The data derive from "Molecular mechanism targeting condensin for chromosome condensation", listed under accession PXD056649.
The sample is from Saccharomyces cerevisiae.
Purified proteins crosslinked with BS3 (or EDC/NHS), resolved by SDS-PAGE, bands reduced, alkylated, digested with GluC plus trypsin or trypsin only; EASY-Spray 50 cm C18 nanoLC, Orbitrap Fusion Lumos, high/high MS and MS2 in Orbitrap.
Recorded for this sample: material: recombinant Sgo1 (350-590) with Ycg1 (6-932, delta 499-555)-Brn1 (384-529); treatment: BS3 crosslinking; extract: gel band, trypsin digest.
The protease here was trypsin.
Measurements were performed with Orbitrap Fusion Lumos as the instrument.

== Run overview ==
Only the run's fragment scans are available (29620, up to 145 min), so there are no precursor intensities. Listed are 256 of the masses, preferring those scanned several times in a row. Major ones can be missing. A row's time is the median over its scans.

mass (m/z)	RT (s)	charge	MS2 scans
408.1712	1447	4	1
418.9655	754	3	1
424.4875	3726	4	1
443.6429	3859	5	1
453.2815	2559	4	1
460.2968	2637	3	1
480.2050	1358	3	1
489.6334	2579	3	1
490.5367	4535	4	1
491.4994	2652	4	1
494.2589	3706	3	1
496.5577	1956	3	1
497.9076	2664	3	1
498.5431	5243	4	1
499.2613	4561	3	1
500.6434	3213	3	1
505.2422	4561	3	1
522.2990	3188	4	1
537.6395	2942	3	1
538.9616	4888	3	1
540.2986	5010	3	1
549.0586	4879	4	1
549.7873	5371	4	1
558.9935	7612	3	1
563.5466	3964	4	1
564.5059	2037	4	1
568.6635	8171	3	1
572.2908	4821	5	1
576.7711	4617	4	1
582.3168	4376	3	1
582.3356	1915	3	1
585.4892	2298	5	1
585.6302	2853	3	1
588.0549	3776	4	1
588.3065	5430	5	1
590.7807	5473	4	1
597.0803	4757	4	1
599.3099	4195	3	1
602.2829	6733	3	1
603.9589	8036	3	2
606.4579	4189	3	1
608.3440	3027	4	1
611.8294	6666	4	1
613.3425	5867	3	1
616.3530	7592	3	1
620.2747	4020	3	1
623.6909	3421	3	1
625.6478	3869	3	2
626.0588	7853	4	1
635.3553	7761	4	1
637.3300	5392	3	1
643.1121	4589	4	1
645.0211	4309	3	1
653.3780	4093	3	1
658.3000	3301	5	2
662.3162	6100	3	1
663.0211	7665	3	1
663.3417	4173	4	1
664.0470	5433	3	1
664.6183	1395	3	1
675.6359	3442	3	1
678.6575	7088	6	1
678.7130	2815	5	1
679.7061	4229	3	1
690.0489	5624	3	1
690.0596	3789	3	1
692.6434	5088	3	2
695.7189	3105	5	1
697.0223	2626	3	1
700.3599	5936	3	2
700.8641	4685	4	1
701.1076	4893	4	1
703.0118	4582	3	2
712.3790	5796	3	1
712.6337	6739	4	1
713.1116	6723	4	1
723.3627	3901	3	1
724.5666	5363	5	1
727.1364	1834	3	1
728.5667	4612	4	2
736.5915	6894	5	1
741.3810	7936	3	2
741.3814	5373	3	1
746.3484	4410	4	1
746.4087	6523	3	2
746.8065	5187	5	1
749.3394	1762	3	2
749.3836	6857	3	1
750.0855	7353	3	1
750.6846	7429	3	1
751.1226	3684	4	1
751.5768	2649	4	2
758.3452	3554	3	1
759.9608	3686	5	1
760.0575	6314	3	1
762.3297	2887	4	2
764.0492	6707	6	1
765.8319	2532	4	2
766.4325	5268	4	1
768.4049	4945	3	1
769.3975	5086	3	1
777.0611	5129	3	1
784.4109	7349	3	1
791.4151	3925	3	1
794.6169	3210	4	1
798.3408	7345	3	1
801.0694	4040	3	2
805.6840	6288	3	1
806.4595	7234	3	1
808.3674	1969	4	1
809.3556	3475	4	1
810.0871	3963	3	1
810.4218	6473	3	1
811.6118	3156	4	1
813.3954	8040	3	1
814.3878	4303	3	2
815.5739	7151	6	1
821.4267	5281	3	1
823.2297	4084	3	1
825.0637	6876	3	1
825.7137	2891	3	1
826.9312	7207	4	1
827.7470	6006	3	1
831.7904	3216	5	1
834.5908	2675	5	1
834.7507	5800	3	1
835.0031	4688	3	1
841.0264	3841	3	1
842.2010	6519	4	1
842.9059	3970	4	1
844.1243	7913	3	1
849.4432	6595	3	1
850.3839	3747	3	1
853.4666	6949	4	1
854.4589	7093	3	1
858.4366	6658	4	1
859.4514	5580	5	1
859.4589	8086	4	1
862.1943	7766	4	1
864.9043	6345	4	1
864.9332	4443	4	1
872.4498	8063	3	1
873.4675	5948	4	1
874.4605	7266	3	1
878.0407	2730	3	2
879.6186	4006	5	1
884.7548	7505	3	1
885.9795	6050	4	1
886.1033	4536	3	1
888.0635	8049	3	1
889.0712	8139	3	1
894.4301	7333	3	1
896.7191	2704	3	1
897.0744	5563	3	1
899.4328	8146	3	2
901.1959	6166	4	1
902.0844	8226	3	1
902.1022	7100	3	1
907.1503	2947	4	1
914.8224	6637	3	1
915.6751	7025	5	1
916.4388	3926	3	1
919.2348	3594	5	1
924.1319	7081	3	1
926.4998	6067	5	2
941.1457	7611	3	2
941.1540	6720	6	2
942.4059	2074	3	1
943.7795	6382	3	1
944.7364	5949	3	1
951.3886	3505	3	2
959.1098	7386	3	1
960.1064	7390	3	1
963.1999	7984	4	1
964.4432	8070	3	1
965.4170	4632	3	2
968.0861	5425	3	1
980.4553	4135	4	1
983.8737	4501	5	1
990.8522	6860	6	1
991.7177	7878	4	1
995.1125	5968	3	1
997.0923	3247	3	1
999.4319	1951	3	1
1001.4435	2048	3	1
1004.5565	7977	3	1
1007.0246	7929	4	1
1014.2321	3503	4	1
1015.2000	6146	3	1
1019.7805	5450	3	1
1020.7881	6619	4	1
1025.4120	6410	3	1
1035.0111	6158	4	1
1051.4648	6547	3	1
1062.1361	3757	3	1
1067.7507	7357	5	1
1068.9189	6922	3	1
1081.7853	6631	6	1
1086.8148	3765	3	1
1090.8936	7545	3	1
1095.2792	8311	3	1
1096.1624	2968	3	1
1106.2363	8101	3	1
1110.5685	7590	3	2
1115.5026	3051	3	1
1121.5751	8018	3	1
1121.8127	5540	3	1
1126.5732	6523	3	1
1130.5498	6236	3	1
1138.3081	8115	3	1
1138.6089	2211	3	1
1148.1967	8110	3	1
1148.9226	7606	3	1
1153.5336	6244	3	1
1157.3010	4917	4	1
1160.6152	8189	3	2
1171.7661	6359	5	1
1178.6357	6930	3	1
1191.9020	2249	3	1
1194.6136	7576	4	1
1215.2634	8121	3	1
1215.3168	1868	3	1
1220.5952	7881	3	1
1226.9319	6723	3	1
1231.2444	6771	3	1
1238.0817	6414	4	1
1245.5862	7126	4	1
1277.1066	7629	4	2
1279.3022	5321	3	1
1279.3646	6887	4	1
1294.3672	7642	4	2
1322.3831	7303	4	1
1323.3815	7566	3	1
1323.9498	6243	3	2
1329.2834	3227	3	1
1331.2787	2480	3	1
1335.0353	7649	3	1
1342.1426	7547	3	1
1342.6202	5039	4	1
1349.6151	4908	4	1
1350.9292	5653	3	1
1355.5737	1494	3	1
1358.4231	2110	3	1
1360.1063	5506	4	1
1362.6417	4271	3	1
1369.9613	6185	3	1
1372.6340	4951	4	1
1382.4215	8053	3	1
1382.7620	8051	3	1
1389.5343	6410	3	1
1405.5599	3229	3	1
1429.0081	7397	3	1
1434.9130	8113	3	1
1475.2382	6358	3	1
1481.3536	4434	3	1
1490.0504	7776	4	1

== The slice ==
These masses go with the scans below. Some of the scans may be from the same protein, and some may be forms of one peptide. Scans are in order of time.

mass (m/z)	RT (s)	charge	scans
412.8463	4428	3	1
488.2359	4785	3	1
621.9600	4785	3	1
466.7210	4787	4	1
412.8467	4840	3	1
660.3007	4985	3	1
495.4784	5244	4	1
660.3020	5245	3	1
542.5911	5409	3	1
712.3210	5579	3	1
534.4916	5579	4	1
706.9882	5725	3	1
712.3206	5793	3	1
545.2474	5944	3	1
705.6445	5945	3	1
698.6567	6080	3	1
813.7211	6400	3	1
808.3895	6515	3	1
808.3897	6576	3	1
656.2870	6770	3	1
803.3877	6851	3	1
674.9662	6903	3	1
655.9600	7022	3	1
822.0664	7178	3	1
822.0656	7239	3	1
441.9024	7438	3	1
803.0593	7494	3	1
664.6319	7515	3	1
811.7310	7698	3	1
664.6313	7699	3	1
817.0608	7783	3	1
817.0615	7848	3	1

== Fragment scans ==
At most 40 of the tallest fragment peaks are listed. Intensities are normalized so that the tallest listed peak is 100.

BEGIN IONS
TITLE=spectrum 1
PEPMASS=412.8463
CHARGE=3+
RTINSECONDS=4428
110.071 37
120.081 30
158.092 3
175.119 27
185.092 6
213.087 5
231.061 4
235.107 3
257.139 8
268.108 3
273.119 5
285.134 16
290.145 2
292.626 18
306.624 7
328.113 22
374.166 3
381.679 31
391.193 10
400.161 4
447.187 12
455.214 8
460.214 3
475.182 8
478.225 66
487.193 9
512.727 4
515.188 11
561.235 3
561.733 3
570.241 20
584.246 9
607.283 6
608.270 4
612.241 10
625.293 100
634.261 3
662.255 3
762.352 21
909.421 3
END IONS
Fragment matches:
y1 +R: 175.119
y2 +D: 290.145
y3 +T: 391.193
y4 +S: 478.225
y5 +F: 625.293
y6 +H: 762.352
y6^2: 381.679
y7 +F: 909.421
y7^2: 455.214
y8^2 +D: 512.727
y9^2 +D: 570.241
b2 +PD: 213.087
b3 +D: 328.113
b4 +F: 475.182
b5 +H: 612.241
b5^2: 306.624
y1-17: 158.092
y2-17: 273.119
y3-17: 374.166
y4-18: 460.214
y5-18: 607.283
y5-17: 608.270
y9-18^2: 561.235
y9-17^2: 561.733
a2: 185.092
a4: 447.187
a5: 584.246
internal DD: 231.061
internal FS: 235.107
internal FH-28: 257.139
internal FH: 285.134
internal DFH: 400.161
internal DDFH: 515.188
Imm-H: 110.071
Imm-F: 120.081
Leading candidate: PDDFHFSTDR
Chance of being right: 0.99

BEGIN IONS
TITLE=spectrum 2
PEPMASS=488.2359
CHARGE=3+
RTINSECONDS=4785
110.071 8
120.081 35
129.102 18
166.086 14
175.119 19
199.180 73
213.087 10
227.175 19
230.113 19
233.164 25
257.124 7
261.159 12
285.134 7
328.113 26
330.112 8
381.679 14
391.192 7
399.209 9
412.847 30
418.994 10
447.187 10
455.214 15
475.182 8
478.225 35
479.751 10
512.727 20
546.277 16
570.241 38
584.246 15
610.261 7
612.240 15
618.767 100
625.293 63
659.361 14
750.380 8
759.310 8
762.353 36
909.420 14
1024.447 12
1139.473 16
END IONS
Relative to scan 1, the neutral mass is about 226.17 Da heavier. Recurring here: that scan's y4, y5, y6, y6^2, y7, y7^2, y8^2 and y9^2.
Fragment matches:
y1 +R: 175.119
y3 +TD: 391.192
y4 +S: 478.225
y5 +F: 625.293
y6 +H: 762.353
y6^2: 381.679
y7 +F: 909.420
y7^2: 455.214
y8 +D: 1024.447
y8^2: 512.727
y9 +D: 1139.473
y9^2: 570.241
y10^2 +P: 618.767
y10^3: 412.847
b2 +LL: 227.175
a2: 199.180
internal PD: 213.087
internal FH: 285.134
internal PDD: 328.113
internal PDDF: 475.182
internal PDDFH: 612.240
internal PDDFHF: 759.310
Imm-H: 110.071
Imm-F: 120.081
Leading candidate: LLPDDFHFSTDR
Chance of being right: 0.99

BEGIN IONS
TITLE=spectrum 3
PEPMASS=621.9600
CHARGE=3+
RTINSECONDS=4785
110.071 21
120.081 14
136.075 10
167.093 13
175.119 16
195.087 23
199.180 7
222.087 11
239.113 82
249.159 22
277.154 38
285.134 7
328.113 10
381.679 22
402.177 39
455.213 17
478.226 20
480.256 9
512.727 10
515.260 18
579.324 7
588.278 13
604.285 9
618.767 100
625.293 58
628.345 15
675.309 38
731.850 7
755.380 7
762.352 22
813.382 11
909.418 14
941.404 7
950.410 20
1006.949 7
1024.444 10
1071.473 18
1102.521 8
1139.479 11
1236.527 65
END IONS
Compared with scan 2, this peptide measures about 401.17 Da heavier. Shared peaks include scan 2's y6, y6^2, y7, y7^2, y8, y8^2, y9 and y10^2. Moved by the same mass: that scan's b2 to 628.345 (b5 here).
Fragment matches:
y1 +R: 175.119
y4 +STD: 478.226
y5 +F: 625.293
y6 +H: 762.352
y6^2: 381.679
y7 +F: 909.418
y7^2: 455.213
y8 +D: 1024.444
y8^2: 512.727
y9 +D: 1139.479
y10 +P: 1236.527
y10^2: 618.767
y11^2 +L: 675.309
y12^2 +L: 731.850
y13^2 +Y: 813.382
y14^3 +H: 588.278
b2 +TH: 239.113
b3 +Y: 402.177
b4 +L: 515.260
b5 +L: 628.345
b9: 1102.521
internal YL-28: 249.159
internal YL: 277.154
internal FH: 285.134
internal PDD: 328.113
Imm-H: 110.071
Imm-F: 120.081
Imm-Y: 136.075
Leading candidate: THYLLPDDFHFSTDR
Chance of being right: 0.99

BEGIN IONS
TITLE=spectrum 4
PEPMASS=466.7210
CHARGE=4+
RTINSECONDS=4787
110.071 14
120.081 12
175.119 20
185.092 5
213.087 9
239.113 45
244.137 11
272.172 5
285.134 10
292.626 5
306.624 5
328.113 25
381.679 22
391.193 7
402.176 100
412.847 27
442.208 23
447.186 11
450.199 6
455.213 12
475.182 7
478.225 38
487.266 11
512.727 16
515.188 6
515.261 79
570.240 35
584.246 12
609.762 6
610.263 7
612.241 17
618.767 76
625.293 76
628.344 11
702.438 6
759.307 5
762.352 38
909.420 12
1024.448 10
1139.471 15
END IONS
The same neutral mass as scan 3, at another charge and at about the same time. The peaks in common include that scan's y6, y6^2, y7, y7^2, y8, y8^2, y9 and y10^2.
Fragment matches:
y1 +R: 175.119
y3 +TD: 391.193
y4 +S: 478.225
y5 +F: 625.293
y6 +H: 762.352
y6^2: 381.679
y7 +F: 909.420
y7^2: 455.213
y8 +D: 1024.448
y8^2: 512.727
y9 +D: 1139.471
y9^2: 570.240
y10^2 +P: 618.767
y10^3: 412.847
b2 +TH: 239.113
b3 +Y: 402.176
b4 +L: 515.261
b5 +L: 628.344
y10-18^2: 609.762
a4: 487.266
internal PD-28: 185.092
internal PD: 213.087
internal FH: 285.134
internal PDD: 328.113
internal PDDF: 475.182
internal DDFH: 515.188
internal PDDFH: 612.241
internal PDDFHF: 759.307
Imm-H: 110.071
Imm-F: 120.081
y10-18^2 13C: 610.263
Leading candidate: THYLLPDDFHFSTDR
Chance of being right: 0.99

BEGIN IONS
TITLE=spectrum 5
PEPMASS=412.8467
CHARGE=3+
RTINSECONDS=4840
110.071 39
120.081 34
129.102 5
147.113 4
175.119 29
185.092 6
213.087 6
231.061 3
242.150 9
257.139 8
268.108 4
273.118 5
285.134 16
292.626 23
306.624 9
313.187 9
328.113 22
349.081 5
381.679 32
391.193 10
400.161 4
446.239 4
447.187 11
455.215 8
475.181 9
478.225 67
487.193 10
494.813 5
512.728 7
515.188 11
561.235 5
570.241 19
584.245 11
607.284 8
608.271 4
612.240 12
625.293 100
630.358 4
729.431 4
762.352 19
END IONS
The same precursor as scan 1, but 7 min later. The peaks in common include that scan's y3, y4, y5, y6, y6^2, y7^2, y8^2 and y9^2.
Fragment matches:
y1 +R: 175.119
y3 +TD: 391.193
y4 +S: 478.225
y5 +F: 625.293
y6 +H: 762.352
y6^2: 381.679
y7^2 +F: 455.215
y8^2 +D: 512.728
y9^2 +D: 570.241
b2 +PD: 213.087
b3 +D: 328.113
b4 +F: 475.181
b5 +H: 612.240
b5^2: 306.624
y2-17: 273.118
y5-18: 607.284
y5-17: 608.271
y9-18^2: 561.235
a2: 185.092
a4: 447.187
a5: 584.245
internal DD: 231.061
internal FH-28: 257.139
internal FH: 285.134
internal DFH: 400.161
internal DDFH: 515.188
Imm-H: 110.071
Imm-F: 120.081
Leading candidate: PDDFHFSTDR
Chance of being right: 0.99

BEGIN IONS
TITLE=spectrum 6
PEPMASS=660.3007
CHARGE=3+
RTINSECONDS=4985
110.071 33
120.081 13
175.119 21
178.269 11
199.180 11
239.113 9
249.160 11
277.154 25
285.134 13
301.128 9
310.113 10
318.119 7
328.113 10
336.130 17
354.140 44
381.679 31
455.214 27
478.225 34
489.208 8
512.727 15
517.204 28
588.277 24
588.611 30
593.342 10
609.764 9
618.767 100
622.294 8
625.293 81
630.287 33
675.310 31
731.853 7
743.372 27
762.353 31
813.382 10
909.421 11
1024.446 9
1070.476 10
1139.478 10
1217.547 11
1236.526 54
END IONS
Against scan 3, this peptide measures about 115.02 Da heavier. Recurring here: scan 3's y8^2, y9, y10, y10^2, y11^2, y12^2, y13^2 and y14^3. Moved by the same mass: scan 3's b2 to 354.140 (b3 here), b3 to 517.204 (b4 here), b4 to 630.287 (b5 here), b5 to 743.372 (b6 here), b9 to 1217.547 (b10 here).
Fragment matches:
y1 +R: 175.119
y4 +STD: 478.225
y5 +F: 625.293
y6 +H: 762.353
y6^2: 381.679
y7 +F: 909.421
y7^2: 455.214
y8 +D: 1024.446
y8^2: 512.727
y9 +D: 1139.478
y10 +P: 1236.526
y10^2: 618.767
y11^2 +L: 675.310
y12^2 +L: 731.853
y13^2 +Y: 813.382
y14^3 +H: 588.277
b3 +DTH: 354.140
b4 +Y: 517.204
b5 +L: 630.287
b6 +L: 743.372
b9 +PDD: 1070.476
b10 +F: 1217.547
y10-18^2: 609.764
b3-18: 336.130
a4: 489.208
internal TH: 239.113
internal YL-28: 249.160
internal YL: 277.154
internal FH: 285.134
internal HY: 301.128
internal PDD: 328.113
Imm-H: 110.071
Imm-F: 120.081
y14^3 13C: 588.611
Leading candidate: DTHYLLPDDFHFSTDR
Chance of being right: 0.99

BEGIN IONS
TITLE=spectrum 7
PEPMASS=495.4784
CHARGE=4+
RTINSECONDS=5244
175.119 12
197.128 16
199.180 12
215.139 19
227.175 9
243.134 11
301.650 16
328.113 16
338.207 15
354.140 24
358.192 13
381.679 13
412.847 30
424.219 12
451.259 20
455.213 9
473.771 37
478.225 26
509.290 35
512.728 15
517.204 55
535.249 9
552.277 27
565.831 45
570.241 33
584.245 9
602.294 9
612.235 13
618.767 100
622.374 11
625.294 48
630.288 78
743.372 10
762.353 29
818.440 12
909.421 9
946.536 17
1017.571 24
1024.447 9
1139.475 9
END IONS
Same neutral mass as scan 6, at another charge, but 4 min later. Recurring here: that scan's y6, y6^2, y7, y7^2, y8, y8^2, y9 and y10^2.
Fragment matches:
y1 +R: 175.119
y4 +STD: 478.225
y5 +F: 625.294
y6 +H: 762.353
y6^2: 381.679
y7 +F: 909.421
y7^2: 455.213
y8 +D: 1024.447
y8^2: 512.728
y9 +D: 1139.475
y9^2: 570.241
y10^2 +P: 618.767
y10^3: 412.847
b3 +DTH: 354.140
b4 +Y: 517.204
b5 +L: 630.288
b6 +L: 743.372
a5: 602.294
internal LL-28: 199.180
internal LL: 227.175
internal PDD: 328.113
Leading candidate: DTHYLLPDDFHFSTDR
Chance of being right: 0.99

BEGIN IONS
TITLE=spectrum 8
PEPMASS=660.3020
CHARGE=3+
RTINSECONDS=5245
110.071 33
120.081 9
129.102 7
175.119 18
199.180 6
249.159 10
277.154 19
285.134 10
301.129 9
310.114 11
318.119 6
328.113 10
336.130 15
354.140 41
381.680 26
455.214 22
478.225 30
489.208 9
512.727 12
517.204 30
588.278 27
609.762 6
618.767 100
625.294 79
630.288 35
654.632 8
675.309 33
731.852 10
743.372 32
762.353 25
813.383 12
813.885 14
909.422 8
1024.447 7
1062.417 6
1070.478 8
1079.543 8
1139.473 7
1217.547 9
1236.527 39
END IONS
The same neutral mass as scan 7, at another charge and at about the same time. Shared peaks include that scan's y6, y6^2, y7, y7^2, y8, y8^2, y9 and y10^2.
Fragment matches:
y1 +R: 175.119
y4 +STD: 478.225
y5 +F: 625.294
y6 +H: 762.353
y6^2: 381.680
y7 +F: 909.422
y7^2: 455.214
y8 +D: 1024.447
y8^2: 512.727
y9 +D: 1139.473
y10 +P: 1236.527
y10^2: 618.767
y11^2 +L: 675.309
y12^2 +L: 731.852
y13^2 +Y: 813.383
y14^3 +H: 588.278
b3 +DTH: 354.140
b4 +Y: 517.204
b5 +L: 630.288
b6 +L: 743.372
b9 +PDD: 1070.478
b10 +F: 1217.547
y10-18^2: 609.762
b3-18: 336.130
a4: 489.208
p-17^3: 654.632
internal YL-28: 249.159
internal YL: 277.154
internal FH: 285.134
internal HY: 301.129
internal PDD: 328.113
Imm-H: 110.071
Imm-F: 120.081
y13^2 13C: 813.885
Leading candidate: DTHYLLPDDFHFSTDR
Chance of being right: 0.99

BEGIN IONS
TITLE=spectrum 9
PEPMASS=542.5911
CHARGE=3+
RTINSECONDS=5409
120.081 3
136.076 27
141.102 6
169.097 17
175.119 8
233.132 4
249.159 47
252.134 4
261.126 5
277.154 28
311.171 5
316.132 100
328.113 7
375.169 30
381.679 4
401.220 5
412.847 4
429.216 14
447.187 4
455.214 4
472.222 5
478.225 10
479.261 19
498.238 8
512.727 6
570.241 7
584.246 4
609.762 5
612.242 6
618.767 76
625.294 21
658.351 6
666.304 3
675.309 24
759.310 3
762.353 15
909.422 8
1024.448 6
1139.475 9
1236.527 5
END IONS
Against scan 2, the neutral mass is about 163.07 Da heavier. The peaks in common include that scan's y7, y7^2, y8, y8^2, y9, y9^2, y10^2 and y10^3.
Fragment matches:
y1 +R: 175.119
y4 +STD: 478.225
y5 +F: 625.294
y6 +H: 762.353
y6^2: 381.679
y7 +F: 909.422
y7^2: 455.214
y8 +D: 1024.448
y8^2: 512.727
y9 +D: 1139.475
y9^2: 570.241
y10 +P: 1236.527
y10^2: 618.767
y10^3: 412.847
y11^2 +L: 675.309
b2 +YL: 277.154
y10-18^2: 609.762
y11-18^2: 666.304
a2: 249.159
internal PDD: 328.113
internal PDDFH: 612.242
internal PDDFHF: 759.310
Imm-F: 120.081
Imm-Y: 136.076
Leading candidate: YLLPDDFHFSTDR
Chance of being right: 0.99

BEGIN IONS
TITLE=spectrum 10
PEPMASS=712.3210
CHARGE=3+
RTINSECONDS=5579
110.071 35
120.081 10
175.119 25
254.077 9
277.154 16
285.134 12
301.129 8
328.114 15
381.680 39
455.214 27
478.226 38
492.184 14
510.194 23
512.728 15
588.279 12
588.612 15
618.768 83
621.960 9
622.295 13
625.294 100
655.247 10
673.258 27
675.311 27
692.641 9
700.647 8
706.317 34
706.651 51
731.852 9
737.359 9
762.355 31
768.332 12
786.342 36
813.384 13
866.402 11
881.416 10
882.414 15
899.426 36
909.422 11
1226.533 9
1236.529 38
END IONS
Relative to scan 7, this peptide measures about 156.06 Da heavier. The peaks in common include that scan's y4, y5, y6, y6^2, y7, y7^2, y8^2 and y10^2. Shifted by that mass: that scan's b3 to 510.194 (b4 here), b4 to 673.258 (b5 here), b5 to 786.342 (b6 here), b6 to 899.426 (b7 here).
Fragment matches:
y1 +R: 175.119
y4 +STD: 478.226
y5 +F: 625.294
y6 +H: 762.355
y6^2: 381.680
y7 +F: 909.422
y7^2: 455.214
y8^2 +D: 512.728
y10 +PD: 1236.529
y10^2: 618.768
y11^2 +L: 675.311
y12^2 +L: 731.852
y13^2 +Y: 813.384
y14^3 +H: 588.279
y15^3 +T: 621.960
b4: 510.194
b5 +Y: 673.258
b6 +L: 786.342
b7 +L: 899.426
b10 +PDD: 1226.533
b2-18: 254.077
b4-18: 492.184
b5-18: 655.247
b6-18: 768.332
b7-18: 881.416
p-18^3: 706.317
p-17^3: 706.651
internal YL: 277.154
internal FH: 285.134
internal HY: 301.129
internal PDD: 328.114
Imm-H: 110.071
Imm-F: 120.081
y14^3 13C: 588.612
y15^3 13C: 622.295
Leading candidate: (ac)-NDTHYLLPDDFHFSTDR
Chance of being right: 0.85
Could also be: something unlisted [0.15]

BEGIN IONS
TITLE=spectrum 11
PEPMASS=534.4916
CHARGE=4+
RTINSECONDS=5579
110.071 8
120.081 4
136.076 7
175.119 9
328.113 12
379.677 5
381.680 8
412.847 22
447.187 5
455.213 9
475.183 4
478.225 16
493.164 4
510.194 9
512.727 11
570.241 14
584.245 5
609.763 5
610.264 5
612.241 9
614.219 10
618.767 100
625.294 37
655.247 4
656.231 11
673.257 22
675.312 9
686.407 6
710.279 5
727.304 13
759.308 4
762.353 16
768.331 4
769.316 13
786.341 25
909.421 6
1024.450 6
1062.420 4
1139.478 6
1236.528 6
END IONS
The same neutral mass as scan 10, at another charge and at about the same time. The peaks in common include that scan's y6, y6^2, y7, y7^2, y8^2, y10, y10^2 and y11^2.
Fragment matches:
y1 +R: 175.119
y4 +STD: 478.225
y5 +F: 625.294
y6 +H: 762.353
y6^2: 381.680
y7 +F: 909.421
y7^2: 455.213
y8 +D: 1024.450
y8^2: 512.727
y9 +D: 1139.478
y9^2: 570.241
y10 +P: 1236.528
y10^2: 618.767
y10^3: 412.847
y11^2 +L: 675.312
b4: 510.194
b5 +Y: 673.257
b6 +L: 786.341
y10-18^2: 609.763
b4-17: 493.164
b5-18: 655.247
b5-17: 656.231
b6-18: 768.331
b6-17: 769.316
internal PDD: 328.113
internal PDDF: 475.183
internal PDDFH: 612.241
internal PDDFHF: 759.308
Imm-H: 110.071
Imm-F: 120.081
Imm-Y: 136.076
y10-18^2 13C: 610.264
Leading candidate: (ac)-NDTHYLLPDDFHFSTDR
Chance of being right: 0.80
Could also be: something unlisted [0.20]

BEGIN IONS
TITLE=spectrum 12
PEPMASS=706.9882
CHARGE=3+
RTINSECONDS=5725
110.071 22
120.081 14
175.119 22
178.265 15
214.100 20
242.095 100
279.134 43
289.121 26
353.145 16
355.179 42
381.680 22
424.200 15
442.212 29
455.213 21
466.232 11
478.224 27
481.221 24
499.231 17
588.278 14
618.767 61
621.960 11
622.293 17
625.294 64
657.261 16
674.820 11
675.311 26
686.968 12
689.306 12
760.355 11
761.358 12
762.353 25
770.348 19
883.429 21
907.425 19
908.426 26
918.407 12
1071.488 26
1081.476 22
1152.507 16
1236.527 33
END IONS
Relative to scan 10, the neutral mass is about 16.00 Da lighter. The peaks in common include that scan's y6, y6^2, y7^2, y10, y10^2, y11^2, y14^3 and y15^3. Shifted by that mass: that scan's b5 to 657.261, b6 to 770.348, b7 to 883.429.
Fragment matches:
y1 +R: 175.119
y4 +STD: 478.224
y5 +F: 625.294
y6 +H: 762.353
y6^2: 381.680
y7^2 +F: 455.213
y10 +PDD: 1236.527
y10^2: 618.767
y11^2 +L: 675.311
y14^3 +HYL: 588.278
y15^3 +T: 621.960
b5: 657.261
b6 +L: 770.348
b7 +L: 883.429
Imm-H: 110.071
Imm-F: 120.081
y15^3 13C: 622.293
Leading candidate: (+26)-NDTHYLLPDDFHFSTDR
Chance of being right: 0.55
Could also be: something unlisted [0.45]

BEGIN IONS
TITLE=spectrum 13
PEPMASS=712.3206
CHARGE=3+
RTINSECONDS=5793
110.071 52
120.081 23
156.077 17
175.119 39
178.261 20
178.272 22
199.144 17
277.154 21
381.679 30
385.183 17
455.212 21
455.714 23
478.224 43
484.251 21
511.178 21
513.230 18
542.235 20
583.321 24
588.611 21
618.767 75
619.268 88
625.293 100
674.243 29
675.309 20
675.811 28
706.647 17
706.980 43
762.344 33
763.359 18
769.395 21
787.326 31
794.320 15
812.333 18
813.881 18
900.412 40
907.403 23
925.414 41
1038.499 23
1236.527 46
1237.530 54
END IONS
Fragment matches:
y1 +R: 175.119
y4 +STD: 478.224
y5 +F: 625.293
y6 +H: 762.344
y6^2: 381.679
y7^2 +F: 455.212
y10 +PDD: 1236.527
y10^2: 618.767
y11^2 +L: 675.309
p-17^3: 706.647
Imm-H: 110.071
Imm-F: 120.081
y7^2 13C: 455.714
y10^2 13C: 619.268
y11^2 13C: 675.811
p-17^3 13C: 706.980
y10 13C: 1237.530
Leading candidate: (ac)-NDTHYLLPDDFHFSTDR
Chance of being right: 0.30
Could also be: something unlisted [0.70]

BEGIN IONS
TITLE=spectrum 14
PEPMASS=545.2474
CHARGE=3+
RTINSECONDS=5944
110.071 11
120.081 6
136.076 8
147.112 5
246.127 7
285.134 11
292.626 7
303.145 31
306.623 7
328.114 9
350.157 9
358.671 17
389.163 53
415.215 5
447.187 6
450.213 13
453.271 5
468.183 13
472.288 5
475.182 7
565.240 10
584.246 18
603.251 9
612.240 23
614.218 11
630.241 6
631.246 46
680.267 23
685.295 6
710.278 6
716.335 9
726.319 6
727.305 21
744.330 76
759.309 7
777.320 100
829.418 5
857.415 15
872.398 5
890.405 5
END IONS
Fragment matches:
y2 +HF: 303.145
y3 +F: 450.213
y4 +D: 565.240
y5 +D: 680.267
y6 +P: 777.320
y6^2: 389.163
y7 +L: 890.405
b4: 468.183
b5 +Y: 631.246
b6 +L: 744.330
b7 +L: 857.415
y2-18: 285.134
y6-18: 759.309
y7-18: 872.398
b5-17: 614.218
b6-18: 726.319
b6-17: 727.305
b10-17^2: 584.246
a5: 603.251
a6: 716.335
a7: 829.418
internal PDD: 328.114
internal PDDF: 475.182
internal PDDFH: 612.240
Imm-H: 110.071
Imm-F: 120.081
Imm-Y: 136.076
Leading candidate: NDTHYLLPDDFHF
Chance of being right: 0.99

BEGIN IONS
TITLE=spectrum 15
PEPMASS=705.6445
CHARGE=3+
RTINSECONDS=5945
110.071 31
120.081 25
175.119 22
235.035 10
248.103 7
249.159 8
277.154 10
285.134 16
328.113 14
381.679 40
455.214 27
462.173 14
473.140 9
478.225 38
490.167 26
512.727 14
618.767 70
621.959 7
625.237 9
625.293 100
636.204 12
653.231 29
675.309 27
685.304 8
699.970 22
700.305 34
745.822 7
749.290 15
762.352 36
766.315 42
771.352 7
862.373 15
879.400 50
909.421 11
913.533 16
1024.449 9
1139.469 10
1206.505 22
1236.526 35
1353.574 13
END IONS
Against scan 10, this peptide measures about 20.03 Da lighter. Shared peaks include scan 10's y6^2, y7, y7^2, y8^2, y10, y10^2, y11^2 and y15^3. Moved by the same mass: that scan's b4 to 490.167, b5 to 653.231, b6 to 766.315, b7 to 879.400, b10 to 1206.505.
Fragment matches:
y1 +R: 175.119
y4 +STD: 478.225
y5 +F: 625.293
y6 +H: 762.352
y6^2: 381.679
y7 +F: 909.421
y7^2: 455.214
y8 +D: 1024.449
y8^2: 512.727
y9 +D: 1139.469
y10 +P: 1236.526
y10^2: 618.767
y11^2 +L: 675.309
y15^3: 621.959
b4: 490.167
b5 +Y: 653.231
b6 +L: 766.315
b7 +L: 879.400
b10 +PDD: 1206.505
b11 +F: 1353.574
b12^2 +H: 745.822
b2-17: 235.035
b4-17: 473.140
b5-17: 636.204
b6-17: 749.290
b7-17: 862.373
a4: 462.173
a5: 625.237
p-17^3: 699.970
internal YL-28: 249.159
internal YL: 277.154
internal FH: 285.134
internal PDD: 328.113
Imm-H: 110.071
Imm-F: 120.081
p-17^3 13C: 700.305
Leading candidate: NDTHYLLPDDFHFSTDR, carrying a sodium ion in place of a proton (+21.982 Da) at an undetermined site
Chance of being right: 0.90

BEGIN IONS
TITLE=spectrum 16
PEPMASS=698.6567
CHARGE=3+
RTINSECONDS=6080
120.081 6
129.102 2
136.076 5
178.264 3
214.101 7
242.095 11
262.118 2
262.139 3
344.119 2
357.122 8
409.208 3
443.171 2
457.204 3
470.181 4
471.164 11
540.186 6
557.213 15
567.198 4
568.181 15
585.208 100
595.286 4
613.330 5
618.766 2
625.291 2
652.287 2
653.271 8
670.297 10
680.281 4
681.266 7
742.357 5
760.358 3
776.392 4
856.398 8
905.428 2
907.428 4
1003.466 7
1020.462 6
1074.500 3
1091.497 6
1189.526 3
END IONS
Fragment matches:
y2 +DK: 262.139
y3 +F: 409.208
y4 +W: 595.286
y5 +F: 742.357
y6 +N: 856.398
y7 +F: 1003.466
y8 +A: 1074.500
y9 +D: 1189.526
b6: 613.330
b7 +Y: 776.392
b8 +E: 905.428
b9 +D: 1020.462
b10 +A: 1091.497
y1-18: 129.102
Imm-F: 120.081
Imm-Y: 136.076
Leading candidate: KAVEQGYEDAFNFWFDK
Chance of being right: 0.99

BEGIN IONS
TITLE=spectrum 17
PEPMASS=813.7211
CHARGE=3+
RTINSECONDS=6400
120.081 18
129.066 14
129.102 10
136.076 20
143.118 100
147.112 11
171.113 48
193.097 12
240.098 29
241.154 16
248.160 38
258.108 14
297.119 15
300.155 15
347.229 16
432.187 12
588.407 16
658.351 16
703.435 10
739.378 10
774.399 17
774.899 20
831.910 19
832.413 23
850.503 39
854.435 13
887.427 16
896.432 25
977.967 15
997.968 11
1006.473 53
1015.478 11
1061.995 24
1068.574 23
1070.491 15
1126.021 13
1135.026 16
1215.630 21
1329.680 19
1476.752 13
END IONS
Fragment matches:
y1 +K: 147.112
y2 +T: 248.160
y3 +V: 347.229
y5 +KL: 588.407
y6 +D: 703.435
y7 +F: 850.503
y8 +W(diox): 1068.574
y9 +F: 1215.630
y10 +N: 1329.680
y11 +F: 1476.752
y12^2 +A: 774.399
y13^2 +D: 831.910
y14^2 +E: 896.432
y15^2 +Y: 977.967
y16^2 +G: 1006.473
y18^2 +EQ: 1135.026
b2 +AV: 171.113
b3 +E: 300.155
y1-18: 129.102
y14-18^2: 887.427
y16-17^2: 997.968
y17-17^2: 1061.995
y18-18^2: 1126.021
a2: 143.118
internal EQ-18: 240.098
internal EQ: 258.108
Imm-F: 120.081
Imm-Y: 136.076
y12^2 13C: 774.899
y13^2 13C: 832.413
Leading candidate: AVEQGYEDAFNFW(diox)FDKLVTK
Chance of being right: 0.90

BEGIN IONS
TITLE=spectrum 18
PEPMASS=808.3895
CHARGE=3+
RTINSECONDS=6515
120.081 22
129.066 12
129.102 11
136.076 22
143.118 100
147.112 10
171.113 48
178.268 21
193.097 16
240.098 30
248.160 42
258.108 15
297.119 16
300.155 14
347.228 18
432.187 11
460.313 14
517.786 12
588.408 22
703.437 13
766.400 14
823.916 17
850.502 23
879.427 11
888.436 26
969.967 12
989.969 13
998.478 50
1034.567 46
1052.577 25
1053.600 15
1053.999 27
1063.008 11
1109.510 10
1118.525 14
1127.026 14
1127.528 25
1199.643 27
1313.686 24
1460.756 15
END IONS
Relative to scan 17, this peptide measures about 15.99 Da lighter. Recurring here: that scan's b2, b3, y1, y2, y3, y5, y6 and y7. Moved by the same mass, divided by the ion's charge: scan 17's y8 to 1052.577, y9 to 1199.643, y10 to 1313.686, y11 to 1460.756, y12^2 to 766.400.
Fragment matches:
y1 +K: 147.112
y2 +T: 248.160
y3 +V: 347.228
y4 +L: 460.313
y5 +K: 588.408
y6 +D: 703.437
y7 +F: 850.502
y8 +W(ox): 1052.577
y9 +F: 1199.643
y10 +N: 1313.686
y11 +F: 1460.756
y12^2 +A: 766.400
y13^2 +D: 823.916
y14^2 +E: 888.436
y15^2 +Y: 969.967
y16^2 +G: 998.478
y18^2 +EQ: 1127.026
b2 +AV: 171.113
b3 +E: 300.155
y1-18: 129.102
y8-18: 1034.567
y8-18^2: 517.786
y14-18^2: 879.427
y16-17^2: 989.969
y17-17^2: 1053.999
a2: 143.118
internal EQ-18: 240.098
internal EQ: 258.108
Imm-F: 120.081
Imm-Y: 136.076
y18^2 13C: 1127.528
Leading candidate: AVEQGYEDAFNFW(ox)FDKLVTK
Chance of being right: 0.90

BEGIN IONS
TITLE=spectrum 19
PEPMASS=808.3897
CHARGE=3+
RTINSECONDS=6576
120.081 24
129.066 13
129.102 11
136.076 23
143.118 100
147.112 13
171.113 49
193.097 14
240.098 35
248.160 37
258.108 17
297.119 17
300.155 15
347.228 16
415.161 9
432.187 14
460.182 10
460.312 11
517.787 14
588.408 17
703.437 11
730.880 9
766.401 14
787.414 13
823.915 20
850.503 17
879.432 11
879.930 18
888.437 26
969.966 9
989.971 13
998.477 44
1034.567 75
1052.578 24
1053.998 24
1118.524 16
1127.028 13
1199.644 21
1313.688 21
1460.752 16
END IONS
The same precursor as scan 18. The peaks in common include that scan's y10, y11, y12^2, y13^2, y14^2, y15^2, y16^2 and y18^2.
Fragment matches:
y1 +K: 147.112
y2 +T: 248.160
y3 +V: 347.228
y4 +L: 460.312
y5 +K: 588.408
y6 +D: 703.437
y7 +F: 850.503
y8 +W(ox): 1052.578
y9 +F: 1199.644
y10 +N: 1313.688
y11 +F: 1460.752
y11^2: 730.880
y12^2 +A: 766.401
y13^2 +D: 823.915
y14^2 +E: 888.437
y15^2 +Y: 969.966
y16^2 +G: 998.477
y18^2 +EQ: 1127.028
b2 +AV: 171.113
b3 +E: 300.155
y1-18: 129.102
y8-18: 1034.567
y8-18^2: 517.787
y14-18^2: 879.432
y14-17^2: 879.930
y16-17^2: 989.971
y17-17^2: 1053.998
y18-17^2: 1118.524
a2: 143.118
internal EQ-18: 240.098
internal EQ: 258.108
Imm-F: 120.081
Imm-Y: 136.076
Leading candidate: AVEQGYEDAFNFW(ox)FDKLVTK
Chance of being right: 0.90

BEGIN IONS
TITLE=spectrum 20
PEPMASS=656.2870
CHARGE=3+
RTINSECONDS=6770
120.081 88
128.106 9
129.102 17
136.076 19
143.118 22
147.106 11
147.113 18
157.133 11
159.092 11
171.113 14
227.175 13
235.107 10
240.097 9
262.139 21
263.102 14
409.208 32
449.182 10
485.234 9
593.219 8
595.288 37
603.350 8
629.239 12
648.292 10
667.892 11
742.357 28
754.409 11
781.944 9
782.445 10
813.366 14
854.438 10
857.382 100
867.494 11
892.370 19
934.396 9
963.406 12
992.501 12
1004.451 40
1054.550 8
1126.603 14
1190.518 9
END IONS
Compared with scan 16, the neutral mass is about 127.11 Da lighter. Recurring here: that scan's y2, y3, y4 and y5.
Fragment matches:
y1 +K: 147.113
y2 +D: 262.139
y3 +F: 409.208
y4 +W: 595.288
y5 +F: 742.357
y6 +N(deam): 857.382
y7 +F: 1004.451
y9 +DA: 1190.518
b2 +AV: 171.113
b5 +EQG: 485.234
b8 +YED: 892.370
b9 +A: 963.406
y1-18: 129.102
a2: 143.118
internal FN(deam)-28: 235.107
internal FN(deam): 263.102
internal N(deam)FW: 449.182
Imm-F: 120.081
Imm-Y: 136.076
Imm-W: 159.092
Leading candidate: AVEQGYEDAFN(deam)FWFDK
Chance of being right: 0.99

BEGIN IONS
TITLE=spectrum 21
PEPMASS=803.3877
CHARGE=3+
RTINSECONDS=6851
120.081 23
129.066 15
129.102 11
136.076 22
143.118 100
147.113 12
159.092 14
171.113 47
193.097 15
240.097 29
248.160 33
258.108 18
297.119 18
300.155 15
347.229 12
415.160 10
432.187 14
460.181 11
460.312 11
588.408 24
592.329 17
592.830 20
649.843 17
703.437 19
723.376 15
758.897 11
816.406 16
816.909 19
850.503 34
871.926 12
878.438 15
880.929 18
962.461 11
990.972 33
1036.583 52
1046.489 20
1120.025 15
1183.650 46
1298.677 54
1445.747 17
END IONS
Against scan 20, this peptide measures about 441.30 Da heavier. The peaks in common include scan 20's b2 and y1. Shifted by that mass: scan 20's y2 to 703.437 (y6 here), y3 to 850.503 (y7 here), y4 to 1036.583 (y8 here), y5 to 1183.650 (y9 here), y6 to 1298.677 (y10 here).
Fragment matches:
y1 +K: 147.113
y2 +T: 248.160
y3 +V: 347.229
y4 +L: 460.312
y5 +K: 588.408
y6 +D: 703.437
y7 +F: 850.503
y8 +W: 1036.583
y9 +F: 1183.650
y9^2: 592.329
y10 +N(deam): 1298.677
y10^2: 649.843
y11 +F: 1445.747
y11^2: 723.376
y12^2 +A: 758.897
y13^2 +D: 816.406
y14^2 +E: 880.929
y15^2 +Y: 962.461
y16^2 +G: 990.972
b2 +AV: 171.113
b3 +E: 300.155
y1-18: 129.102
y14-18^2: 871.926
y17-17^2: 1046.489
a2: 143.118
internal EQ-18: 240.097
internal EQ: 258.108
Imm-F: 120.081
Imm-Y: 136.076
Imm-W: 159.092
y9^2 13C: 592.830
y13^2 13C: 816.909
Leading candidate: AVEQGYEDAFN(deam)FWFDKLVTK
Chance of being right: 0.99

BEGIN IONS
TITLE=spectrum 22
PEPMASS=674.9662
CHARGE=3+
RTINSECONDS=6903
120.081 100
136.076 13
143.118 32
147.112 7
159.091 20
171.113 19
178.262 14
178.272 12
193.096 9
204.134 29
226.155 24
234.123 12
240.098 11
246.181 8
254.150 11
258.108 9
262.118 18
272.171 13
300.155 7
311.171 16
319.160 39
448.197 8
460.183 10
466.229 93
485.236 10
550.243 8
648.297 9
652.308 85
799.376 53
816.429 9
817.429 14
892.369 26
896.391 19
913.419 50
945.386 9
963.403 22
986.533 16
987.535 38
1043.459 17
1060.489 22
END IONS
Against scan 20, the neutral mass is about 56.04 Da heavier. Recurring here: scan 20's b2, b5, b8 and b9. Shifted by that mass: scan 20's y6 to 913.419, y7 to 1060.489.
Fragment matches:
y1 +K(cam): 204.134
y2 +D: 319.160
y3 +F: 466.229
y4 +W: 652.308
y5 +F: 799.376
y6 +N: 913.419
y7 +F: 1060.489
b2 +AV: 171.113
b3 +E: 300.155
b5 +QG: 485.236
b6 +Y: 648.297
b8 +ED: 892.369
b9 +A: 963.403
y6-17: 896.391
y7-17: 1043.459
b9-18: 945.386
a2: 143.118
internal FN-28: 234.123
internal EQ-18: 240.098
internal EQ: 258.108
internal FN: 262.118
internal NFW: 448.197
Imm-F: 120.081
Imm-Y: 136.076
Imm-W: 159.091
Leading candidate: AVEQGYEDAFNFWFDK(cam)
Chance of being right: 0.50
Could also be: AVEQGYEDAFNFWFD(cam)K [0.20]; something unlisted [0.30]
Too few site-determining ions to place the modification firmly.

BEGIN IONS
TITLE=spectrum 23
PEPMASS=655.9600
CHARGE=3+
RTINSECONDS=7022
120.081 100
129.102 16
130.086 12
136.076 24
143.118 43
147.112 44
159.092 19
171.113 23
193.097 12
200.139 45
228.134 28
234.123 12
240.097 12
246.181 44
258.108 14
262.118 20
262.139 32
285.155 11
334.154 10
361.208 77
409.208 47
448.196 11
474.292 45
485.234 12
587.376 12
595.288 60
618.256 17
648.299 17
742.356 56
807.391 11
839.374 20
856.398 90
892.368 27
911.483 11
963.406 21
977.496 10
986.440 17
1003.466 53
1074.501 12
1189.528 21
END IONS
Compared with scan 20, the neutral mass is about 0.98 Da lighter. The peaks in common include scan 20's b5, b8, b9, y1, y2, y3, y4 and y5. Shifted by that mass: that scan's y6 to 856.398, y7 to 1003.466, y9 to 1189.528.
Fragment matches:
y1 +K: 147.112
y2 +D: 262.139
y3 +F: 409.208
y4 +W: 595.288
y5 +F: 742.356
y6 +N: 856.398
y7 +F: 1003.466
y8 +A: 1074.501
y9 +D: 1189.528
b2 +AV: 171.113
b5 +EQG: 485.234
b6 +Y: 648.299
b8 +ED: 892.368
b9 +A: 963.406
y1-18: 129.102
y1-17: 130.086
y6-17: 839.374
y7-17: 986.440
a2: 143.118
internal FN-28: 234.123
internal EQ-18: 240.097
internal EQ: 258.108
internal FN: 262.118
internal FW: 334.154
internal NFW: 448.196
Imm-F: 120.081
Imm-Y: 136.076
Imm-W: 159.092
Leading candidate: AVEQGYEDAFNFWFDK
Chance of being right: 0.99

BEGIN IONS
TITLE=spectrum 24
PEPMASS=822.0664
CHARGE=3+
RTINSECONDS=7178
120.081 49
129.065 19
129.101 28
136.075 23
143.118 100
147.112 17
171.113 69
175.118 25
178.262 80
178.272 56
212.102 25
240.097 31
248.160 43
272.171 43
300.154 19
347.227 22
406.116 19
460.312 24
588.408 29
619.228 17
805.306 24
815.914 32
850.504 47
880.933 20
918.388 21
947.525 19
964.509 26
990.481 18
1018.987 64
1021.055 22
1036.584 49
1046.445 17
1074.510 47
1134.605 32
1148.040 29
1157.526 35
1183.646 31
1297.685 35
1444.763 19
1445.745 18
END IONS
Compared with scan 17, this peptide measures about 25.04 Da heavier. Shared peaks include scan 17's b2, b3, y1, y2, y3, y5 and y7. Shifted by that mass, divided by the ion's charge: that scan's y15^2 to 990.481, y16^2 to 1018.987.
Fragment matches:
y1 +K: 147.112
y2 +T: 248.160
y3 +V: 347.227
y4 +L: 460.312
y5 +K: 588.408
y7 +FD: 850.504
y8 +W: 1036.584
y9 +F: 1183.646
y10 +N: 1297.685
y11 +F: 1444.763
y13^2 +DA: 815.914
y15^2 +YE(cam): 990.481
y16^2 +G: 1018.987
b2 +AV: 171.113
b3 +E: 300.154
y1-18: 129.101
y17-17^2: 1074.510
a2: 143.118
Imm-F: 120.081
Imm-Y: 136.075
Leading candidate: AVEQGYE(cam)DAFNFWFDKLVTK
Chance of being right: 0.70
Could also be: AVEQGYED(cam)AFNFWFDKLVTK [0.05]; something unlisted [0.25]
Too few site-determining ions to place the modification firmly.

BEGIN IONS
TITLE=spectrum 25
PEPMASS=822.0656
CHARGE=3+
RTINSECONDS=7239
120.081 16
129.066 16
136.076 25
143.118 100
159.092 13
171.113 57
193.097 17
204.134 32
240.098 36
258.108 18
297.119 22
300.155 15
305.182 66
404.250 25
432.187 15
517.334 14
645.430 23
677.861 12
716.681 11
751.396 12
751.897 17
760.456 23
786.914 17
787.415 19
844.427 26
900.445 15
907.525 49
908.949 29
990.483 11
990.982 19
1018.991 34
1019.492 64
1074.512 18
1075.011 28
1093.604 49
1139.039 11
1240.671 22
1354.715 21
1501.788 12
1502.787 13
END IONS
Fragment matches: nothing assigned
Leading candidate: no reliable match

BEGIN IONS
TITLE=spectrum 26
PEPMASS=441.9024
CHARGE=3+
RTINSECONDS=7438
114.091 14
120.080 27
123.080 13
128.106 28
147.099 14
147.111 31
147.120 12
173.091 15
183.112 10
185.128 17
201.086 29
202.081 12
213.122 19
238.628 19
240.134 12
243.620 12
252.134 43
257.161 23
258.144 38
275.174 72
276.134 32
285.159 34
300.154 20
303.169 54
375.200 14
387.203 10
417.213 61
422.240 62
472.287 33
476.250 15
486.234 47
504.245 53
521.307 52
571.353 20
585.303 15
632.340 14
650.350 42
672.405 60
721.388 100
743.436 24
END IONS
Fragment matches:
y1 +K: 147.111
y2 +Q: 275.174
y3 +F: 422.240
y4 +V: 521.307
y5 +E: 650.350
y6 +A: 721.388
b2 +(ac)-IF: 303.169
b3 +N: 417.213
b4 +S: 504.245
y2-18: 257.161
y2-17: 258.144
y5-18: 632.340
b2-18: 285.159
b4-18: 486.234
b5-18: 585.303
a1: 128.106
a4: 476.250
internal AE-28: 173.091
internal AE: 201.086
internal NS: 202.081
internal FQ: 276.134
internal VAE: 300.154
internal VFQ: 375.200
Imm-F: 120.080
Leading candidate: (ac)-IFNSVAEVFQK
Chance of being right: 0.90

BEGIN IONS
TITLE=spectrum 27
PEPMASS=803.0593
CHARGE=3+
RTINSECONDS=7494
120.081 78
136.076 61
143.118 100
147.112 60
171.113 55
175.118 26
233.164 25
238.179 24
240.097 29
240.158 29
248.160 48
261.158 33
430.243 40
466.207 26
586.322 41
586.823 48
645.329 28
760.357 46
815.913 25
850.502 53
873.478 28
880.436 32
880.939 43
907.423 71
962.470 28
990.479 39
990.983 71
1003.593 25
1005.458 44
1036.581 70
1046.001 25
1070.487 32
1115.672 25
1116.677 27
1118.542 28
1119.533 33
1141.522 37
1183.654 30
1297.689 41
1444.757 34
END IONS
Relative to scan 21, the neutral mass is about 0.99 Da lighter. Recurring here: that scan's b2, y1, y2, y7, y8 and y9. Shifted by that mass, divided by the ion's charge: scan 21's y10 to 1297.689, y11 to 1444.757, y13^2 to 815.913, y14^2 to 880.436, y16^2 to 990.479.
Fragment matches:
y1 +K: 147.112
y2 +T: 248.160
y7: 850.502
y8 +W: 1036.581
y9 +F: 1183.654
y10 +N: 1297.689
y11 +F: 1444.757
y13^2 +DA: 815.913
y14^2 +E: 880.436
y16^2 +GY: 990.479
b2 +AV: 171.113
y17-17^2: 1046.001
a2: 143.118
Imm-F: 120.081
Imm-Y: 136.076
y14^2 13C: 880.939
y16^2 13C: 990.983
Leading candidate: AVEQGYEDAFNFWFDKLVTK
Chance of being right: 0.99

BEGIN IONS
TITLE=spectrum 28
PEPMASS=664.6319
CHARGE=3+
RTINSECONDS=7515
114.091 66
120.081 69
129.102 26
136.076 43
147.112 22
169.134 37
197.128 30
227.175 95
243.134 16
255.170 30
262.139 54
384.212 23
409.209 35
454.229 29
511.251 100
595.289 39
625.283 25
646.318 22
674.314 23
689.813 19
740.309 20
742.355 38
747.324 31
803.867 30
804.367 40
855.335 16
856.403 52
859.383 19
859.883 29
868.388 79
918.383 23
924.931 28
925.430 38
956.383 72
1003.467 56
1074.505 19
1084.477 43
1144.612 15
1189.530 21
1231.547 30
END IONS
Against scan 23, this peptide measures about 26.02 Da heavier. The peaks in common include that scan's y2, y3, y4, y5, y6, y7, y8 and y9. Moved by the same mass: that scan's b2 to 197.128, b5 to 511.251, b6 to 674.314, b8 to 918.383.
Fragment matches:
y1 +K: 147.112
y2 +D: 262.139
y3 +F: 409.209
y4 +W: 595.289
y5 +F: 742.355
y6 +N: 856.403
y7 +F: 1003.467
y8 +A: 1074.505
y9 +D: 1189.530
b2 +(+26)-AV: 197.128
b4 +EQ: 454.229
b5 +G: 511.251
b6 +Y: 674.314
b8 +ED: 918.383
y1-18: 129.102
a2: 169.134
a6: 646.318
Imm-F: 120.081
Imm-Y: 136.076
Leading candidate: (+26)-AVEQGYEDAFNFWFDK
Chance of being right: 0.80
Could also be: something unlisted [0.20]

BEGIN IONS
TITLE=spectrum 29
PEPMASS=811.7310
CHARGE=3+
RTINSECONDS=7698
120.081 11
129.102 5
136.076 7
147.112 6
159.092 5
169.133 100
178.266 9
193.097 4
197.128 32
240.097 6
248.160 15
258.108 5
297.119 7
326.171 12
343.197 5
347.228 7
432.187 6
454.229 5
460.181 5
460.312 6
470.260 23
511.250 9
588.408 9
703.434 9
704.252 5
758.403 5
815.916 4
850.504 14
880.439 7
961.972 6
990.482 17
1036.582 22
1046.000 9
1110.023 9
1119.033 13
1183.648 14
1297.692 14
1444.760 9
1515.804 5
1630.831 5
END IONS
Compared with scan 27, this peptide measures about 26.02 Da heavier. Recurring here: scan 27's y7, y8, y9, y10, y11, y13^2, y14^2 and y16^2. Moved by the same mass: scan 27's b2 to 197.128.
Fragment matches:
y1 +K: 147.112
y2 +T: 248.160
y3 +V: 347.228
y4 +L: 460.312
y5 +K: 588.408
y6 +D: 703.434
y7 +F: 850.504
y8 +W: 1036.582
y9 +F: 1183.648
y10 +N: 1297.692
y11 +F: 1444.760
y12 +A: 1515.804
y12^2: 758.403
y13 +D: 1630.831
y13^2: 815.916
y14^2 +E: 880.439
y15^2 +Y: 961.972
y16^2 +G: 990.482
y18^2 +EQ: 1119.033
b2 +(+26)-AV: 197.128
b3 +E: 326.171
b4 +Q: 454.229
b5 +G: 511.250
y1-18: 129.102
y17-17^2: 1046.000
y18-18^2: 1110.023
a2: 169.133
internal EQ-18: 240.097
internal EQ: 258.108
Imm-F: 120.081
Imm-Y: 136.076
Imm-W: 159.092
Leading candidate: (+26)-AVEQGYEDAFNFWFDKLVTK
Chance of being right: 0.85
Could also be: something unlisted [0.15]

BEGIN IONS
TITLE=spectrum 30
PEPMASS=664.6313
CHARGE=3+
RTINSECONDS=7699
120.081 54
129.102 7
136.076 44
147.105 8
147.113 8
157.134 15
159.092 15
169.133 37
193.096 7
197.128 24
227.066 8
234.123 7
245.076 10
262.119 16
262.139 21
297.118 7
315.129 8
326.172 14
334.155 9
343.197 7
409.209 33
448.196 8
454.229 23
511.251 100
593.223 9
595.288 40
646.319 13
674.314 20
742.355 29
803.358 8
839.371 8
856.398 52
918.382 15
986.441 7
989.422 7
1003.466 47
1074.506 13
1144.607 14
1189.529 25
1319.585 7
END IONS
Against scan 23, this peptide measures about 26.01 Da heavier. The peaks in common include scan 23's y2, y3, y4, y5, y6, y7, y8 and y9. Shifted by that mass: scan 23's b2 to 197.128, b5 to 511.251, b6 to 674.314, b8 to 918.382, b9 to 989.422.
Fragment matches:
y1 +K: 147.113
y2 +D: 262.139
y3 +F: 409.209
y4 +W: 595.288
y5 +F: 742.355
y6 +N: 856.398
y7 +F: 1003.466
y8 +A: 1074.506
y9 +D: 1189.529
b2 +(+26)-AV: 197.128
b3 +E: 326.172
b4 +Q: 454.229
b5 +G: 511.251
b6 +Y: 674.314
b7 +E: 803.358
b8 +D: 918.382
b9 +A: 989.422
y1-18: 129.102
y6-17: 839.371
y7-17: 986.441
a2: 169.133
a6: 646.319
internal ED-18: 227.066
internal FN-28: 234.123
internal ED: 245.076
internal FN: 262.119
internal EQG-18: 297.118
internal EQG: 315.129
internal FW: 334.155
internal NFW: 448.196
Imm-F: 120.081
Imm-Y: 136.076
Imm-W: 159.092
Leading candidate: (+26)-AVEQGYEDAFNFWFDK
Chance of being right: 0.90

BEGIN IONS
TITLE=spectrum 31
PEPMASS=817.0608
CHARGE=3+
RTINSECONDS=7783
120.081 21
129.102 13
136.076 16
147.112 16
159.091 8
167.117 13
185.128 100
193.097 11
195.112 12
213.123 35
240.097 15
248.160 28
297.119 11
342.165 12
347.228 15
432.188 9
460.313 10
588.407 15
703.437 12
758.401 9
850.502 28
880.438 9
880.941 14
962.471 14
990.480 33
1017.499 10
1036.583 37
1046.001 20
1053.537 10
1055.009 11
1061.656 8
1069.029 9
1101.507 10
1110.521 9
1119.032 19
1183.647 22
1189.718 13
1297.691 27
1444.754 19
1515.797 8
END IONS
Compared with scan 27, the neutral mass is about 42.00 Da heavier. The peaks in common include scan 27's y2, y7, y8, y9, y10, y11, y14^2 and y16^2. Shifted by that mass: that scan's b2 to 213.123.
Fragment matches:
y1 +K: 147.112
y2 +T: 248.160
y3 +V: 347.228
y4 +L: 460.313
y5 +K: 588.407
y6 +D: 703.437
y7 +F: 850.502
y8 +W: 1036.583
y9 +F: 1183.647
y10 +N: 1297.691
y11 +F: 1444.754
y12 +A: 1515.797
y12^2: 758.401
y14^2 +ED: 880.438
y16^2 +GY: 990.480
y18^2 +EQ: 1119.032
b2 +(ac)-AV: 213.123
b3 +E: 342.165
b18^2: 1101.507
y1-18: 129.102
y17-17^2: 1046.001
y18-17^2: 1110.521
b2-18: 195.112
a2: 185.128
Imm-F: 120.081
Imm-Y: 136.076
Imm-W: 159.091
y14^2 13C: 880.941
Leading candidate: (ac)-AVEQGYEDAFNFWFDKLVTK
Chance of being right: 0.80
Could also be: something unlisted [0.20]

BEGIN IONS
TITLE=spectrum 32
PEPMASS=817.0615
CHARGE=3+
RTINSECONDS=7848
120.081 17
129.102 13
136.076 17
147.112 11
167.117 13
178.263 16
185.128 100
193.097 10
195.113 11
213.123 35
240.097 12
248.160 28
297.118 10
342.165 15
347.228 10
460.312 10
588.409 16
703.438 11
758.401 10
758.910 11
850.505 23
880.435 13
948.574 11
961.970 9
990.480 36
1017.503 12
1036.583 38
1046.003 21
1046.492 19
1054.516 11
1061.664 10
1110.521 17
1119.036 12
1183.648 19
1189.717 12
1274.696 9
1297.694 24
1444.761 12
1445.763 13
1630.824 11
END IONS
Relative to scan 27, the neutral mass is about 42.01 Da heavier. The peaks in common include scan 27's y2, y7, y8, y9, y10, y11, y14^2 and y16^2. Shifted by that mass: that scan's b2 to 213.123.
Fragment matches:
y1 +K: 147.112
y2 +T: 248.160
y3 +V: 347.228
y4 +L: 460.312
y5 +K: 588.409
y6 +D: 703.438
y7 +F: 850.505
y8 +W: 1036.583
y9 +F: 1183.648
y10 +N: 1297.694
y11 +F: 1444.761
y12^2 +A: 758.401
y13 +D: 1630.824
y14^2 +E: 880.435
y15^2 +Y: 961.970
y16^2 +G: 990.480
y17^2 +Q: 1054.516
y18^2 +E: 1119.036
b2 +(ac)-AV: 213.123
b3 +E: 342.165
y1-18: 129.102
y17-17^2: 1046.003
y18-17^2: 1110.521
b2-18: 195.113
a2: 185.128
Imm-F: 120.081
Imm-Y: 136.076
y12^2 13C: 758.910
y11 13C: 1445.763
Leading candidate: (ac)-AVEQGYEDAFNFWFDKLVTK
Chance of being right: 0.85
Could also be: something unlisted [0.15]

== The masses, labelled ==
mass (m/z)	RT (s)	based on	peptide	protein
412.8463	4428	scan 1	PDDFHFSTDR	BRN1
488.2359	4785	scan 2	LLPDDFHFSTDR	BRN1
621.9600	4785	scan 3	THYLLPDDFHFSTDR	BRN1
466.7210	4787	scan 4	THYLLPDDFHFSTDR	BRN1
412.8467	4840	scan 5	PDDFHFSTDR	BRN1
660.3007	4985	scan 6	DTHYLLPDDFHFSTDR	BRN1
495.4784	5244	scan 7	DTHYLLPDDFHFSTDR	BRN1
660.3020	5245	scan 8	DTHYLLPDDFHFSTDR	BRN1
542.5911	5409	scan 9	YLLPDDFHFSTDR	BRN1
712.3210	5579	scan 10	(ac)-NDTHYLLPDDFHFSTDR	BRN1
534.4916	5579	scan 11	(ac)-NDTHYLLPDDFHFSTDR (uncertain)	BRN1, if the peptide is right
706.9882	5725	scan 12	(+26)-NDTHYLLPDDFHFSTDR (uncertain)	BRN1, if the peptide is right
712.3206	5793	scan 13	(ac)-NDTHYLLPDDFHFSTDR (only a guess)	BRN1, if the peptide is right
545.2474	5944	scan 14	NDTHYLLPDDFHF	BRN1
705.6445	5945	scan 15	NDTHYLLPDDFHFSTDR plus a sodium ion in place of a proton (+21.982 Da), site not determined	BRN1
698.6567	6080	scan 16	KAVEQGYEDAFNFWFDK	YCG1
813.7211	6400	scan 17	AVEQGYEDAFNFW(diox)FDKLVTK	YCG1
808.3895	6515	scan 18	AVEQGYEDAFNFW(ox)FDKLVTK	YCG1
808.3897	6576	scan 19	AVEQGYEDAFNFW(ox)FDKLVTK	YCG1
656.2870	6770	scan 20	AVEQGYEDAFN(deam)FWFDK	YCG1
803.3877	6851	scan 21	AVEQGYEDAFN(deam)FWFDKLVTK	YCG1
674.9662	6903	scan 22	AVEQGYEDAFNFWFDK(cam) (uncertain)	YCG1, if the peptide is right
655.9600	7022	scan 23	AVEQGYEDAFNFWFDK	YCG1
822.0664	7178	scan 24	AVEQGYE(cam)DAFNFWFDKLVTK (uncertain)	YCG1, if the peptide is right
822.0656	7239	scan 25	unknown	-
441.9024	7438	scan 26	(ac)-IFNSVAEVFQK	YCG1
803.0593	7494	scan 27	AVEQGYEDAFNFWFDKLVTK	YCG1
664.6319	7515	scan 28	(+26)-AVEQGYEDAFNFWFDK (uncertain)	YCG1, if the peptide is right
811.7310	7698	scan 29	(+26)-AVEQGYEDAFNFWFDKLVTK	YCG1
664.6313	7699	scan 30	(+26)-AVEQGYEDAFNFWFDK	YCG1
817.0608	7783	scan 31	(ac)-AVEQGYEDAFNFWFDKLVTK (uncertain)	YCG1, if the peptide is right
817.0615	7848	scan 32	(ac)-AVEQGYEDAFNFWFDKLVTK	YCG1

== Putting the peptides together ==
- Scans 1, 2, 3, 4, 5, 6, 7, 8, 9, 10, 14 and 15: 7 peptides of Condensin complex subunit 2 (BRN1, P38170). These scans cover residues 492-508 of its 754 residues. Scans 11, 12 and 13 may belong here too.
- Scans 16, 17, 18, 19, 20, 21, 23, 26, 27, 29, 30 and 32: 4 peptides of Condensin complex subunit 3 (YCG1, Q06680). These scans cover residues 13-23 and 44-64 of its 1035 residues. Scans 22, 24, 28 and 31 may belong here too.